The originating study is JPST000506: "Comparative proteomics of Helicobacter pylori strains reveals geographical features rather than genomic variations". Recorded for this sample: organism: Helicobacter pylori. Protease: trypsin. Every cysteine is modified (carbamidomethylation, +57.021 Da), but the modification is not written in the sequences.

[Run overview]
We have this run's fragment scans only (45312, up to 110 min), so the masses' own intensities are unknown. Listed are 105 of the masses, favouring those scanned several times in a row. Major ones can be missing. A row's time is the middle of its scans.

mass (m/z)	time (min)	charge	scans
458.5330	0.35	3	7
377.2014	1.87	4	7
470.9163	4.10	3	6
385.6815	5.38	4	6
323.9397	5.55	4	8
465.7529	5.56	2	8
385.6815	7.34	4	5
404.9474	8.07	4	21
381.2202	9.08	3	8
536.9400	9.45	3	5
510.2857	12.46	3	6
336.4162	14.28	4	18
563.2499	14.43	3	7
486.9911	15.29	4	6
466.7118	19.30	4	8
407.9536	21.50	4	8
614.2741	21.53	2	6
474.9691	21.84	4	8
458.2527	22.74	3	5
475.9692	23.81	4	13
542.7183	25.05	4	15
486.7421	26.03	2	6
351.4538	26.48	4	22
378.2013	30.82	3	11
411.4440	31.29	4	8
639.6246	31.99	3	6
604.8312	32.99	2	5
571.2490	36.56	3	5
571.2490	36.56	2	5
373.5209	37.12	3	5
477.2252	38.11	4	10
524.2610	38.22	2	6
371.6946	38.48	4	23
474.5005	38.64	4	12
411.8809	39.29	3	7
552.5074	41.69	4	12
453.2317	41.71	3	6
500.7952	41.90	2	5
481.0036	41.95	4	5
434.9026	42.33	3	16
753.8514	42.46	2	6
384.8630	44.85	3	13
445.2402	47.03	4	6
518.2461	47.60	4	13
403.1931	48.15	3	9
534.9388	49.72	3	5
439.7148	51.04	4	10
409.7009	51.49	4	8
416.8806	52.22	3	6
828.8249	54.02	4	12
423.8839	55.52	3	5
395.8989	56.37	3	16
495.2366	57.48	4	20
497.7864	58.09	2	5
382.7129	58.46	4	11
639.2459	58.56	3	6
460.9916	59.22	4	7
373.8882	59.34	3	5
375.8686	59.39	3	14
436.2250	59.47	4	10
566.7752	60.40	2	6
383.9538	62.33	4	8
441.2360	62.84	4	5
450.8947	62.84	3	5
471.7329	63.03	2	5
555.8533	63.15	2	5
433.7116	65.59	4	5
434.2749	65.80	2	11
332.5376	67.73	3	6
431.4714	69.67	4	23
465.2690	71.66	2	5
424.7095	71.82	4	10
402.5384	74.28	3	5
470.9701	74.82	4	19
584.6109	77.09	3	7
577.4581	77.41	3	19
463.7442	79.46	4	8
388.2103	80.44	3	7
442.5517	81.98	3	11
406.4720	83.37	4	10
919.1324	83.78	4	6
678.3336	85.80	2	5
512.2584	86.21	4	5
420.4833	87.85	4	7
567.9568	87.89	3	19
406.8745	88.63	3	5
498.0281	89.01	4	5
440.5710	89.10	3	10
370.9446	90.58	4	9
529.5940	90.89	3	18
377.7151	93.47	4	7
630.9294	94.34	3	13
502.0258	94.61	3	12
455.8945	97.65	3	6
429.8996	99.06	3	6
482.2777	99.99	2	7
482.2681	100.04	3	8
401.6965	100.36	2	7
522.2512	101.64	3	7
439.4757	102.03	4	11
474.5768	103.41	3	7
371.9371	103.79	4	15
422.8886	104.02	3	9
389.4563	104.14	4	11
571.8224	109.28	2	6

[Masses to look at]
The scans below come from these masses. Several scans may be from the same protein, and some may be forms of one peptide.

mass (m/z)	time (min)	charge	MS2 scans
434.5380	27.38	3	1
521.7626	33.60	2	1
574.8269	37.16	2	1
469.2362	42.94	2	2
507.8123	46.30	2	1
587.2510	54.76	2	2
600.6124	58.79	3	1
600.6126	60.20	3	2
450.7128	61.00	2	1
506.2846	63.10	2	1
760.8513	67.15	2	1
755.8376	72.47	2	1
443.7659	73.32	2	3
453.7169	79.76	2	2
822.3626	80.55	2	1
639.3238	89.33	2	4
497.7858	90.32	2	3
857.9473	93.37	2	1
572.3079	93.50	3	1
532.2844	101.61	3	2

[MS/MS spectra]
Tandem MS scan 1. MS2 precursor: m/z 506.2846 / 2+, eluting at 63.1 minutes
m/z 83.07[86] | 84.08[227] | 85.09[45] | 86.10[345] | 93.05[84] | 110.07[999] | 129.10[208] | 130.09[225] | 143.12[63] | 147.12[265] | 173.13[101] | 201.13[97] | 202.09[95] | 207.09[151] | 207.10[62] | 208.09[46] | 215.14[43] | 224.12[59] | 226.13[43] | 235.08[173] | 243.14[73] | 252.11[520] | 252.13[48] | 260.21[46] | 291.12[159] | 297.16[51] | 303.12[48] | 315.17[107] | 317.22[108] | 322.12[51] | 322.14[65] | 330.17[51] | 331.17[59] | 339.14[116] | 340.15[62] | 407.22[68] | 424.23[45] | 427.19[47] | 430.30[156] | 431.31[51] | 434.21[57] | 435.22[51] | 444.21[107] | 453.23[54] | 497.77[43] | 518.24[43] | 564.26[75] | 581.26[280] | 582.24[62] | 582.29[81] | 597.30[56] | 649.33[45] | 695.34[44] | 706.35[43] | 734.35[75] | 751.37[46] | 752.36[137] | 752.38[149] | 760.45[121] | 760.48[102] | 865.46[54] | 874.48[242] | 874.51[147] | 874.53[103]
Ion assignments: none
Best candidate: not identified

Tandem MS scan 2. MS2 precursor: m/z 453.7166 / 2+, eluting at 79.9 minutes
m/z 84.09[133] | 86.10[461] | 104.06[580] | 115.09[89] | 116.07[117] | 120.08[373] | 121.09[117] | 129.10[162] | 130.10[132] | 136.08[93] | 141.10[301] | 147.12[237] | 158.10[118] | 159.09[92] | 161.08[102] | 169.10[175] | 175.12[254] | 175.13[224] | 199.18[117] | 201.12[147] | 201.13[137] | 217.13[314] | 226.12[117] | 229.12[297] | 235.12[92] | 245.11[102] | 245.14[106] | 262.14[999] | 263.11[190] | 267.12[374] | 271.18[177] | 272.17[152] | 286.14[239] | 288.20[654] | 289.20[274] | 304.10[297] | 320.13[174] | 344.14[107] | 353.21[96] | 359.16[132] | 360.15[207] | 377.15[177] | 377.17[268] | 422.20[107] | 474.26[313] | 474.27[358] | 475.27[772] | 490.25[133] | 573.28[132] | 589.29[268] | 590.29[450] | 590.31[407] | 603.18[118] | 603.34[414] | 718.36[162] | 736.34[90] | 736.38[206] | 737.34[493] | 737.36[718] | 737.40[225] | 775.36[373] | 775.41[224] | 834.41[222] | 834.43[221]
Ion assignments: 262.14 [y2], 86.10 [immonium L/I], 603.34 [y5], 304.10 [b3], 377.17 [y3], 718.36 [y6], 490.25 [y4], 359.16 [y3-H2O], 245.11 [y2-NH3]
Best candidate: MGDLLDDK, 99%

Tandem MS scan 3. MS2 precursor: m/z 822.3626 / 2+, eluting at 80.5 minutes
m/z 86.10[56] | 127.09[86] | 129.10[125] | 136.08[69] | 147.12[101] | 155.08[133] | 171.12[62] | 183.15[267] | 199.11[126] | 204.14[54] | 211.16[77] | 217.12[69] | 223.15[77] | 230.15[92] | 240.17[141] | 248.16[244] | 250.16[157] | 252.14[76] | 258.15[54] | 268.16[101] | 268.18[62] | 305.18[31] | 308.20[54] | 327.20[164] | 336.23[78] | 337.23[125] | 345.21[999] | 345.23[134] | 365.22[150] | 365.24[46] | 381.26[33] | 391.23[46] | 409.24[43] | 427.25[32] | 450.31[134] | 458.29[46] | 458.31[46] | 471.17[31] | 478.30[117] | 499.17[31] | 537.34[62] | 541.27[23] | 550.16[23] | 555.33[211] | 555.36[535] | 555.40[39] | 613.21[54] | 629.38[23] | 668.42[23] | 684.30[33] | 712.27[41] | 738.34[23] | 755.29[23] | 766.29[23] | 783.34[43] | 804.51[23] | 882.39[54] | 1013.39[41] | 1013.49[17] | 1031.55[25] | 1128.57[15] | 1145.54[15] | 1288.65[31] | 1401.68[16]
Ion assignments: 136.08 [immonium Y], 882.39 [b9], 613.21 [b6], 712.27 [b7], 471.17 [a5], 305.18 [y3], 499.17 [b5], 766.29 [b8-NH3], 1013.49 [y9-H2O]
Best candidate: GSGCHNVAVMYYTGK, 90%

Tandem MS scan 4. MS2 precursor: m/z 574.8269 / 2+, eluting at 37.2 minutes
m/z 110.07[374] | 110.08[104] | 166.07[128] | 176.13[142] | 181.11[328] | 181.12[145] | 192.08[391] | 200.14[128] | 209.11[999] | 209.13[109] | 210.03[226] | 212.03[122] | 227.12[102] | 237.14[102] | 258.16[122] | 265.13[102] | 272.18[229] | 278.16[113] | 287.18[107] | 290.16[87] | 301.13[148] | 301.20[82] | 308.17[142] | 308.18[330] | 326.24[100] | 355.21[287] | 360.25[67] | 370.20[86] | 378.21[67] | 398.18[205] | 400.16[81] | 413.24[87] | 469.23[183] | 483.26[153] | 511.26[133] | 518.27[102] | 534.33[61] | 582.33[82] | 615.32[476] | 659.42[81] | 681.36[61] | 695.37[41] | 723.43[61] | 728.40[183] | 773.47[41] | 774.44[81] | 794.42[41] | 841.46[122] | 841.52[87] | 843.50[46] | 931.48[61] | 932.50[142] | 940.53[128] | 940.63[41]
Ion assignments: 209.11 [b2], 615.32 [y5], 110.07 [immonium H], 181.11 [a2], 355.21 [y3], 398.18 [PYH internal], 728.40 [y6], 308.17 [b3], 511.26 [LPYH internal], 518.27 [y4], 326.24 [VIL internal], 290.16 [b3-H2O], 534.33 [b5]
Best candidate: AHVILPYHAK, 99%

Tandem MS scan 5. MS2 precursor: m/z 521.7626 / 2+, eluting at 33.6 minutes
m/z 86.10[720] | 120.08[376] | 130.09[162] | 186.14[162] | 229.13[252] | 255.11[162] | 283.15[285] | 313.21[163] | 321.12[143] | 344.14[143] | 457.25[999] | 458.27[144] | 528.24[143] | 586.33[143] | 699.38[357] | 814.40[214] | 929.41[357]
Ion assignments: 457.25 [y4], 699.38 [y6], 229.13 [y4^2], 814.40 [y7], 344.14 [b3]
Best candidate: LDDLEPNAR, 90%

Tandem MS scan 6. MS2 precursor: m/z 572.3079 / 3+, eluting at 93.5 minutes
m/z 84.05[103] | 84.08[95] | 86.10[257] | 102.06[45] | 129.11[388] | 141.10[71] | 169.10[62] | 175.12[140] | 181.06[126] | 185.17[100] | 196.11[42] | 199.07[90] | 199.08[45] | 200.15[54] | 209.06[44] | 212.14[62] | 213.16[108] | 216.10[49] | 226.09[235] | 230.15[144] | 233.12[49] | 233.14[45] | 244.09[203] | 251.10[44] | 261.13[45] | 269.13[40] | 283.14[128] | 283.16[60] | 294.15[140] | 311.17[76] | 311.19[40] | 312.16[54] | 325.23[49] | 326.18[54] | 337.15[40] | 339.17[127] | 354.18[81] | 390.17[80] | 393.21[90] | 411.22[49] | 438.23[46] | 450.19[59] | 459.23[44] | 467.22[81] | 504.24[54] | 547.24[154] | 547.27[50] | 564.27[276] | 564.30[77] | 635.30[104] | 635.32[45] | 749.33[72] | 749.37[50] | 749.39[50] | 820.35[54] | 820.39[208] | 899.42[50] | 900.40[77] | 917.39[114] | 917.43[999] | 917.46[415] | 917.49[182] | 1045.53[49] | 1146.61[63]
Ion assignments: 917.46 [y8], 564.27 [y4], 226.09 [b2-H2O], 820.39 [y7], 244.09 [b2], 547.24 [y4-NH3], 175.12 [y1], 283.14 [PAN internal], 339.17 [b3-H2O], 467.22 [y3], 390.17 [PYE internal], 1146.61 [y10], 749.37 [y6], 216.10 [a2], 1045.53 [y9], 438.23 [b4-H2O], 635.32 [y5], 459.23 [y8^2]
Best candidate: ENIVLTKPANAPYER, 99%

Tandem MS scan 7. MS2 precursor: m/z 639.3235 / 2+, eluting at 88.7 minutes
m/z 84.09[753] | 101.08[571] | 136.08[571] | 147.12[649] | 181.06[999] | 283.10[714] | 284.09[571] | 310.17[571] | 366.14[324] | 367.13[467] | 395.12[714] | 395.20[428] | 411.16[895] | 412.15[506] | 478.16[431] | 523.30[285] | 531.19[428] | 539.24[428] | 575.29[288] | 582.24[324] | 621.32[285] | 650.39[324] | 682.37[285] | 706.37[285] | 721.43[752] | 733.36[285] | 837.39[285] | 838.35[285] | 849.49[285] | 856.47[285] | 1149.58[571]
Ion assignments: 411.16 [b4-H2O], 721.43 [y6], 283.10 [b3-NH3], 310.17 [y2], 1149.58 [y10], 412.15 [b4-NH3], 650.39 [y5], 575.29 [y10^2], 837.39 [b8-H2O], 838.35 [b8-NH3], 849.49 [y7]
Best candidate: QNGEQALNLYK, 99%

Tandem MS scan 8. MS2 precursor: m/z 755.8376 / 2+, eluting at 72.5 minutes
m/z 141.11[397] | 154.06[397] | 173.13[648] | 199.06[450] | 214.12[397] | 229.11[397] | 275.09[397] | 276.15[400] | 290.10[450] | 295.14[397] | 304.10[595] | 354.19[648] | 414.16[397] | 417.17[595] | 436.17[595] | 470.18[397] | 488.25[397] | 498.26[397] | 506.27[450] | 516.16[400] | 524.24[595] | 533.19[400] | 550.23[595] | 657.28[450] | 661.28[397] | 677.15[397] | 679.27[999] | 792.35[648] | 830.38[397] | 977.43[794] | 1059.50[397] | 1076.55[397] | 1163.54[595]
Ion assignments: 679.27 [y5], 977.43 [y8], 173.13 [a2], 792.35 [y6], 417.17 [b4-H2O], 436.17 [y3], 550.23 [y4], 1163.54 [y10], 276.15 [y2], 533.19 [y4-NH3]
Best candidate: LSM[Oxidation]SVNALENCEK, 99%

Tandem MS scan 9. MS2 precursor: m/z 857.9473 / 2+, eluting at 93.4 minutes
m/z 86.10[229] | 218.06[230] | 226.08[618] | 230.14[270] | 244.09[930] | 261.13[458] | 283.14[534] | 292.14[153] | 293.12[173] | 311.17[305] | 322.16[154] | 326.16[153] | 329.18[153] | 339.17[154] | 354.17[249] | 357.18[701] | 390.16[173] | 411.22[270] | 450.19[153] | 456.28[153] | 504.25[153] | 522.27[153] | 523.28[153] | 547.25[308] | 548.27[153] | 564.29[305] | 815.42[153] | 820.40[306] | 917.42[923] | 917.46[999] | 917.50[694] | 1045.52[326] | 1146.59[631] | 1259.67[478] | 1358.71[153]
The same neutral mass as scan 6, at another charge and at about the same time. Shared peaks include that scan's b2, y7, y8 and y10.
Ion assignments: 917.46 [y8], 244.09 [b2], 357.18 [b3], 1146.59 [y10], 226.08 [b2-H2O], 1259.67 [y11], 547.25 [y4-NH3], 820.40 [y7], 564.29 [y4], 86.10 [immonium L/I], 293.12 [YE internal], 339.17 [b3-H2O], 329.18 [a3], 450.19 [y3-NH3], 523.28 [y9^2]
Best candidate: ENIVLTKPANAPYER, 99%

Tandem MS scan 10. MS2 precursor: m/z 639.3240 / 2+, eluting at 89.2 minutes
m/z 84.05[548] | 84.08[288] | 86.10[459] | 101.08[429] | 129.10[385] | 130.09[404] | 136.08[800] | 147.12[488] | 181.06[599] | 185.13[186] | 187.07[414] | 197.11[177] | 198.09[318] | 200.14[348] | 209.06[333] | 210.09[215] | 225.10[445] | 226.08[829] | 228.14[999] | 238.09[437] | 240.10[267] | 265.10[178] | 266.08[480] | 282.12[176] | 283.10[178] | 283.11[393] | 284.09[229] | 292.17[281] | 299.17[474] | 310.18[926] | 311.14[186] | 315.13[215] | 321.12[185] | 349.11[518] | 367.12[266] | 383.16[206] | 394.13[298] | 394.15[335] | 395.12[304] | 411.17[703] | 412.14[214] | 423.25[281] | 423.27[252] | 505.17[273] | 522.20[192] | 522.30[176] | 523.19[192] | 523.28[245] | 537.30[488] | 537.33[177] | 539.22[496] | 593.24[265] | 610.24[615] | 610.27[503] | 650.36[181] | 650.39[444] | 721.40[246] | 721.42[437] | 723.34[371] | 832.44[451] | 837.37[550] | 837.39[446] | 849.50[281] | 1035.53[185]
Same precursor as scan 7. The peaks in common include that scan's y2, y5, y6 and y7.
Ion assignments: 310.18 [y2], 226.08 [b2-NH3], 411.17 [b4-H2O], 610.27 [b6-H2O], 539.22 [b5-H2O], 537.30 [y4], 299.17 [ALN internal], 832.44 [y7-NH3], 837.39 [b8-H2O], 225.10 [b2-H2O], 650.39 [y5], 721.42 [y6], 723.34 [b7-H2O], 423.25 [y3], 849.50 [y7], 315.13 [GEQ internal], 412.14 [b4-NH3], 1035.53 [y9], 283.10 [b3-NH3], 282.12 [b3-H2O]
Best candidate: QNGEQALNLYK, 99%

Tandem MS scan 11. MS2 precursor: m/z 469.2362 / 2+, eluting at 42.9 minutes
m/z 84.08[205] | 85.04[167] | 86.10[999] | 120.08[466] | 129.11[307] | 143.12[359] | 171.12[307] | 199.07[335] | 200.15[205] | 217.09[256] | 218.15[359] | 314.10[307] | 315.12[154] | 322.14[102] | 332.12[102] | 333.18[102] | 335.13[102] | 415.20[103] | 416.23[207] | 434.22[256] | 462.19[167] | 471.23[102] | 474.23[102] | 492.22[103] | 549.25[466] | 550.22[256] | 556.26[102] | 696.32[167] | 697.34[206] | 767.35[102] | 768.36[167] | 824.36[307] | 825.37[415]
Ion assignments: 120.08 [immonium F], 549.25 [y5], 143.12 [a2], 218.15 [y2], 171.12 [b2], 434.22 [y4], 696.32 [y6], 333.18 [y3], 767.35 [y7]
Best candidate: IGAFDTDAK, 99%

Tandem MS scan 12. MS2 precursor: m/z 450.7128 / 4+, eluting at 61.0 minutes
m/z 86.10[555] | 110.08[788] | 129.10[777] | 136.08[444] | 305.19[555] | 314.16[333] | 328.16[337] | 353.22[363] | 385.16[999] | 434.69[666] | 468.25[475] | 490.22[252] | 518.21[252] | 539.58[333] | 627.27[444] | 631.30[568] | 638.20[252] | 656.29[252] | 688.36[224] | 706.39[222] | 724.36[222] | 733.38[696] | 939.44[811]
Ion assignments: 385.16 [b7^2], 939.44 [b9], 434.69 [b8^2], 631.30 [y5], 468.25 [y4], 136.08 [immonium Y], 490.22 [a5], 518.21 [b5]
Best candidate: RGSGCHNVAVMYYTGK, 90%

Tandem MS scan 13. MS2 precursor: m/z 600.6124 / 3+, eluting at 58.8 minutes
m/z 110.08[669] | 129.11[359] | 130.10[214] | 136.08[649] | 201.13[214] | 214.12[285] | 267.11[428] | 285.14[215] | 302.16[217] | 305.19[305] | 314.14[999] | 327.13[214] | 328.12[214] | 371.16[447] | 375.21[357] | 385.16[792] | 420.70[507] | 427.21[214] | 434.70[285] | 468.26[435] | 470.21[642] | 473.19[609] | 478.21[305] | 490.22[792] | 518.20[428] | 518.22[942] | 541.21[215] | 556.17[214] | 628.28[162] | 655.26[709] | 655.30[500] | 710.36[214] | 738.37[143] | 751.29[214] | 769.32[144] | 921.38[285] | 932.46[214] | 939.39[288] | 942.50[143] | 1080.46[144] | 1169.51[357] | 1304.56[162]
Ion assignments: 518.22 [b5], 385.16 [b7^2], 490.22 [a5], 655.26 [b6], 136.08 [immonium Y], 470.21 [b9^2], 434.70 [b8^2], 751.29 [b7-H2O], 932.46 [y8], 769.32 [b7]
Best candidate: RGSGCHNVAVMYYTGK, 90%

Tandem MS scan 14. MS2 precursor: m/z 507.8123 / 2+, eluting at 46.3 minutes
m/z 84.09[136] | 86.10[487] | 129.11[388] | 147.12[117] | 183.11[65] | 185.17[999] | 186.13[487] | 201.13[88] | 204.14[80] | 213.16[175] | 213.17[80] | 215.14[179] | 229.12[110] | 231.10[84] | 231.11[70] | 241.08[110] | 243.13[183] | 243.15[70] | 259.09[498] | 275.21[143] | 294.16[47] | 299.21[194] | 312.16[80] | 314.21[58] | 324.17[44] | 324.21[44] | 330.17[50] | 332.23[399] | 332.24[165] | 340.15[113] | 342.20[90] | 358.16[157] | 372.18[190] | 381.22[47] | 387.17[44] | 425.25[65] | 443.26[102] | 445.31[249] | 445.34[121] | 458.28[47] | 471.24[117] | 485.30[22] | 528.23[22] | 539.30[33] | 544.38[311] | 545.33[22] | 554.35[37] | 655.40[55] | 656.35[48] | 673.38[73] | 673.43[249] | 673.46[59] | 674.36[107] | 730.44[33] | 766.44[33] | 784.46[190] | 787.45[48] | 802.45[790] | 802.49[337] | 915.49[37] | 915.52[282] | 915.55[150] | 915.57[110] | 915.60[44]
Ion assignments: 802.45 [y7], 332.23 [y3], 544.38 [y5], 445.31 [y4], 673.43 [y6], 299.21 [IGK internal], 784.46 [y7-H2O], 213.16 [b2], 915.55 [y8], 275.21 [y2], 471.24 [b4], 342.20 [b3], 314.21 [a3], 458.28 [y8^2]
Best candidate: VLEEVIGKK, 99%

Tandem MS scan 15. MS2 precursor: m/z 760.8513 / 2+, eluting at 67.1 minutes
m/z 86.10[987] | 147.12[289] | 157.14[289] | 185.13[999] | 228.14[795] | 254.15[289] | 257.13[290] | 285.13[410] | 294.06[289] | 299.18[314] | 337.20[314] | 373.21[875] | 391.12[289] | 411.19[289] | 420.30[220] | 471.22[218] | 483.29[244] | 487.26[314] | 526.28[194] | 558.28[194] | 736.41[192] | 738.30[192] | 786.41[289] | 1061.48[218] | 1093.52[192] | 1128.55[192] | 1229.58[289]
Ion assignments: 86.10 [immonium L/I], 373.21 [y3], 228.14 [b2], 147.12 [y1], 786.41 [y7], 1061.48 [y9], 558.28 [y5]
Best candidate: VQTMM[Oxidation]QDLANPEK, 85% / VQTM[Oxidation]MQDLANPEK, 15%
The peaks do not settle the modification site.

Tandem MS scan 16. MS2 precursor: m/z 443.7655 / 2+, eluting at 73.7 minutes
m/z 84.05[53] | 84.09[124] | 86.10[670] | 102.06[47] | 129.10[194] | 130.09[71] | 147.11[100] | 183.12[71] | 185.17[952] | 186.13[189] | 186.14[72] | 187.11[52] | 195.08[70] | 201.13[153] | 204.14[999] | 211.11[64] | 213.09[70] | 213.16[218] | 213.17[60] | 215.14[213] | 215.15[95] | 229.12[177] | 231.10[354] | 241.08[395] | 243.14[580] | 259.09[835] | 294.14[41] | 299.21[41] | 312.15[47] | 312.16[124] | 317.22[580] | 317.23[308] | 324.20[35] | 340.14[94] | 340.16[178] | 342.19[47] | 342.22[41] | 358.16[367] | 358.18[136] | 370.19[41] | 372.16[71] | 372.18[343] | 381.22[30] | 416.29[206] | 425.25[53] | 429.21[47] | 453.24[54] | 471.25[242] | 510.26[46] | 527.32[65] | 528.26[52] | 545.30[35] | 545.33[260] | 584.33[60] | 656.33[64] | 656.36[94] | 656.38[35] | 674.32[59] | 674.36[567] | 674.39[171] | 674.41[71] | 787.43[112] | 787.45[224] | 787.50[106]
Relative to scan 14, the neutral mass is about 128.09 Da lighter. Recurring here: scan 14's b2 and b4. Shifted by that mass: scan 14's y2 to 147.11 (y1 here), y3 to 204.14 (y2 here), y4 to 317.22 (y3 here), y5 to 416.29 (y4 here), y6 to 545.33 (y5 here).
Ion assignments: 204.14 [y2], 317.22 [y3], 674.36 [y6], 372.18 [LEE internal], 545.33 [y5], 471.25 [b4], 787.45 [y7], 213.16 [b2], 416.29 [y4], 186.13 [y2-H2O], 147.11 [y1], 656.36 [y6-H2O], 527.32 [y5-H2O], 453.24 [b4-H2O], 187.11 [y2-NH3]
Best candidate: VLEEVIGK, 99%

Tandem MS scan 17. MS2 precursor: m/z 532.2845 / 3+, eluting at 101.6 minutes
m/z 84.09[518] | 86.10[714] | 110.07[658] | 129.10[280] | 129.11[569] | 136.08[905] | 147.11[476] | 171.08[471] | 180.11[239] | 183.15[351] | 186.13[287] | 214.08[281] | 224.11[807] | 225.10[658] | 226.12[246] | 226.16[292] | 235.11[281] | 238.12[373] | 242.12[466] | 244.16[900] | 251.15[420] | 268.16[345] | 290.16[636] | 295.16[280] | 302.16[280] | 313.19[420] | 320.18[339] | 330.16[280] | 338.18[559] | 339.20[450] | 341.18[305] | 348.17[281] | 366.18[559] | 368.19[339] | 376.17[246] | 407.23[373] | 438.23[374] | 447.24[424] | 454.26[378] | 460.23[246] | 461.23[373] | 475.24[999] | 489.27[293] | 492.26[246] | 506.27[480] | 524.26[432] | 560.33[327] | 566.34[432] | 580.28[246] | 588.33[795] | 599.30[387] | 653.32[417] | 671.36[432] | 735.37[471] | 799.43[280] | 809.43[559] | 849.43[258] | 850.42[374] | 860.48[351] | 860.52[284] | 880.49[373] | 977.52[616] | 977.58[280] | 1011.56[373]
Ion assignments: 475.24 [b4], 136.08 [immonium Y], 244.16 [y2], 588.33 [b5], 86.10 [immonium L/I], 225.10 [b2], 338.18 [b3], 147.11 [y1], 735.37 [b6], 242.12 [PSG internal], 671.36 [b6-CH4SO], 454.26 [PSGVL internal], 238.12 [b4^2], 407.23 [y3], 860.48 [y8], 320.18 [b3-H2O], 368.19 [b6^2], 341.18 [PSGV internal], 460.23 [b8^2]
Best candidate: HSLHLM[Oxidation]PSGVLYPK, 99%

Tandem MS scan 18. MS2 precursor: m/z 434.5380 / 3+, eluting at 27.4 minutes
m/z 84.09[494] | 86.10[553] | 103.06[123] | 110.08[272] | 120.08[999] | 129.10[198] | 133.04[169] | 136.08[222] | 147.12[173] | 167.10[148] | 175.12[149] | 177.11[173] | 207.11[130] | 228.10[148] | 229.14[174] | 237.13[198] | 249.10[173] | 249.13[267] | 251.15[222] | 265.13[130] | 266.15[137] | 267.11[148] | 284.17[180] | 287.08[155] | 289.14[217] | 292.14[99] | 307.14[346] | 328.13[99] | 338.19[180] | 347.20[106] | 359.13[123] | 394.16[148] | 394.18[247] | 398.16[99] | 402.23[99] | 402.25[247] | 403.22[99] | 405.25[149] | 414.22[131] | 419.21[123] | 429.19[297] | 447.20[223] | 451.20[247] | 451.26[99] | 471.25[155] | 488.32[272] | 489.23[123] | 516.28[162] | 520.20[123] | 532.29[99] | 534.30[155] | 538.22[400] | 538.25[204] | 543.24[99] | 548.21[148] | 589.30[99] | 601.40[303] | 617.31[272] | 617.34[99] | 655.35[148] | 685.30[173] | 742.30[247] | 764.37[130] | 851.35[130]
Ion assignments: 120.08 [immonium F], 307.14 [y2], 429.19 [b4-H2O], 617.31 [b6], 451.20 [y4], 447.20 [b4], 685.30 [y6], 133.04 [immonium C(cam)], 764.37 [b7], 489.23 [b10-H2O^2]
Best candidate: KGCTLGFSGSCK, 90%

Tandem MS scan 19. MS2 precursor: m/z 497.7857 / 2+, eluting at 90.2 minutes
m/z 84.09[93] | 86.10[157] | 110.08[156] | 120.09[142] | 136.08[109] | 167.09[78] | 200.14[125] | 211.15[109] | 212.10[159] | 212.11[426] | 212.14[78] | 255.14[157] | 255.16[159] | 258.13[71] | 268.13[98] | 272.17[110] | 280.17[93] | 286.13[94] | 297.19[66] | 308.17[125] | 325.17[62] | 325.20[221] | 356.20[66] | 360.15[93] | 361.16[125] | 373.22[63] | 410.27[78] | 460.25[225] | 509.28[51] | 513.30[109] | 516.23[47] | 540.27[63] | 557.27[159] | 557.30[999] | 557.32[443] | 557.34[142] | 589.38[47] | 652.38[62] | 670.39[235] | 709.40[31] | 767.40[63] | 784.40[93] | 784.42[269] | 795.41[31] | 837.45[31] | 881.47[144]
Ion assignments: 557.30 [y5], 784.42 [y7], 670.39 [y6], 460.25 [y4], 255.14 [y2-NH3], 881.47 [y8], 308.17 [b3-NH3], 272.17 [y2], 211.15 [b2], 297.19 [a3], 373.22 [y3], 540.27 [y5-NH3], 767.40 [y7-NH3], 652.38 [y6-H2O]
Best candidate: LPNIPSTPR, 99%

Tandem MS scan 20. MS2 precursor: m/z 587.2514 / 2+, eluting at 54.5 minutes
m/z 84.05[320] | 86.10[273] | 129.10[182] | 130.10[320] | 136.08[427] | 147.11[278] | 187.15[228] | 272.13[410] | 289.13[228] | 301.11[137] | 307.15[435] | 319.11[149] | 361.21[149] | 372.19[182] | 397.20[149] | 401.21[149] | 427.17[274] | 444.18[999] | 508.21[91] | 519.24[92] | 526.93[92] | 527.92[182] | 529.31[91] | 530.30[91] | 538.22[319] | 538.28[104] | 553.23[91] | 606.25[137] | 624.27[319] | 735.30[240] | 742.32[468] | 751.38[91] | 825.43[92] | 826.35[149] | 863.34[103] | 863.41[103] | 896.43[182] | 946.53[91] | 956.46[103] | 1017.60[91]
Ion assignments: 742.32 [y7], 307.15 [y2], 538.22 [y5], 147.11 [y1], 129.10 [y1-H2O], 319.11 [b3], 956.46 [y9]
Best candidate: GCTLGFSGSCK, 99%

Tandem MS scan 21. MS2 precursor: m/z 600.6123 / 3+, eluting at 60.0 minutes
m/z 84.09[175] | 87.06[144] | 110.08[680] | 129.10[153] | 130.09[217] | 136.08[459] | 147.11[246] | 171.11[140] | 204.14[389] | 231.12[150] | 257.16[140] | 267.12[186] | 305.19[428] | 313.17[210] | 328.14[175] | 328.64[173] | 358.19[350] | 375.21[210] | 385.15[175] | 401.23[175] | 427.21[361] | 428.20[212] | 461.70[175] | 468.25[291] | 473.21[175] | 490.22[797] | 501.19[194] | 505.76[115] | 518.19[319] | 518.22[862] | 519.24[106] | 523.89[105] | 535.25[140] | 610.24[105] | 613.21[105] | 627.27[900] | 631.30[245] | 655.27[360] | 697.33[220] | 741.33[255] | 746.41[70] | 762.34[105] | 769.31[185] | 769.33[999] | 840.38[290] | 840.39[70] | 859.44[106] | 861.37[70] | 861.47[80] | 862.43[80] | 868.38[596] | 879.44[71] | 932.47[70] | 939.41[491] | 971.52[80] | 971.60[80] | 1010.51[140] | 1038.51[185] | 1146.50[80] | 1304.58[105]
The same precursor as scan 13. Shared peaks include scan 13's b5, b6, b7 and y8.
Ion assignments: 627.27 [a6], 518.22 [b5], 490.22 [a5], 868.38 [b8], 939.41 [b9], 136.08 [immonium Y], 655.27 [b6], 468.25 [y4], 741.33 [y13-H2O^2], 147.11 [y1], 631.30 [y5], 501.19 [b5-NH3], 769.31 [b7], 1038.51 [b10], 328.14 [b6^2], 461.70 [b9-NH3^2], 129.10 [y1-H2O], 762.34 [y6], 840.39 [a8], 932.47 [y8]
Best candidate: RGSGCHNVAVMYYTGK, 99%

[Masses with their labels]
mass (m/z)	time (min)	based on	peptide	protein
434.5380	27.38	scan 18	KGCTLGFSGSCK	hcpD
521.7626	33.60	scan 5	LDDLEPNAR	purA
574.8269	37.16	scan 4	AHVILPYHAK	purA
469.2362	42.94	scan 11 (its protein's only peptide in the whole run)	IGAFDTDAK	1-acyl-sn-glycerol-3-phosphate acyltransferase (A0A0K9MWE7) (rests on one peptide)
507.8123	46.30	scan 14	VLEEVIGKK	hcpD
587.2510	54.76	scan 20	GCTLGFSGSCK	hcpD
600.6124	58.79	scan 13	RGSGCHNVAVMYYTGK	hcpD
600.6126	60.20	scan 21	RGSGCHNVAVMYYTGK	hcpD
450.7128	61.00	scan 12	RGSGCHNVAVMYYTGK	hcpD
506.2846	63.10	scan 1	unknown	-
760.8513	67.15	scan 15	VQTMM[Oxidation]QDLANPEK (site uncertain)	infC
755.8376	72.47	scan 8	LSM[Oxidation]SVNALENCEK	pgl
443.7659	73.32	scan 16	VLEEVIGK	hcpD
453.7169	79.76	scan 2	MGDLLDDK	purA
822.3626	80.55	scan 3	GSGCHNVAVMYYTGK	hcpD
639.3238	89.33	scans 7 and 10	QNGEQALNLYK	hcpD
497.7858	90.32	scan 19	LPNIPSTPR	COG3400 family protein (A0AAE7P841)
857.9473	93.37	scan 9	ENIVLTKPANAPYER	pgl
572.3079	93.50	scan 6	ENIVLTKPANAPYER	pgl
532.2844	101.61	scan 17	HSLHLM[Oxidation]PSGVLYPK	purA

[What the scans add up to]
- Scans 2, 4, 5 and 17: 4 peptides of Adenylosuccinate synthetase (purA, Q9ZMI1). These scans cover residues 49-62, 98-107, 140-147 and 374-382 of its 411 residues.
- Scans 3, 7, 10, 12, 13, 14, 16, 18, 20 and 21: 7 peptides of Putative beta-lactamase HcpD (hcpD, O24968). These scans cover residues 222-232, 239-254 and 269-289 of its 306 residues.
- Scans 6, 8 and 9: 2 peptides of 6-phosphogluconolactonase (pgl, A0AAE7DVF1). These scans cover residues 154-181 of its 227 residues.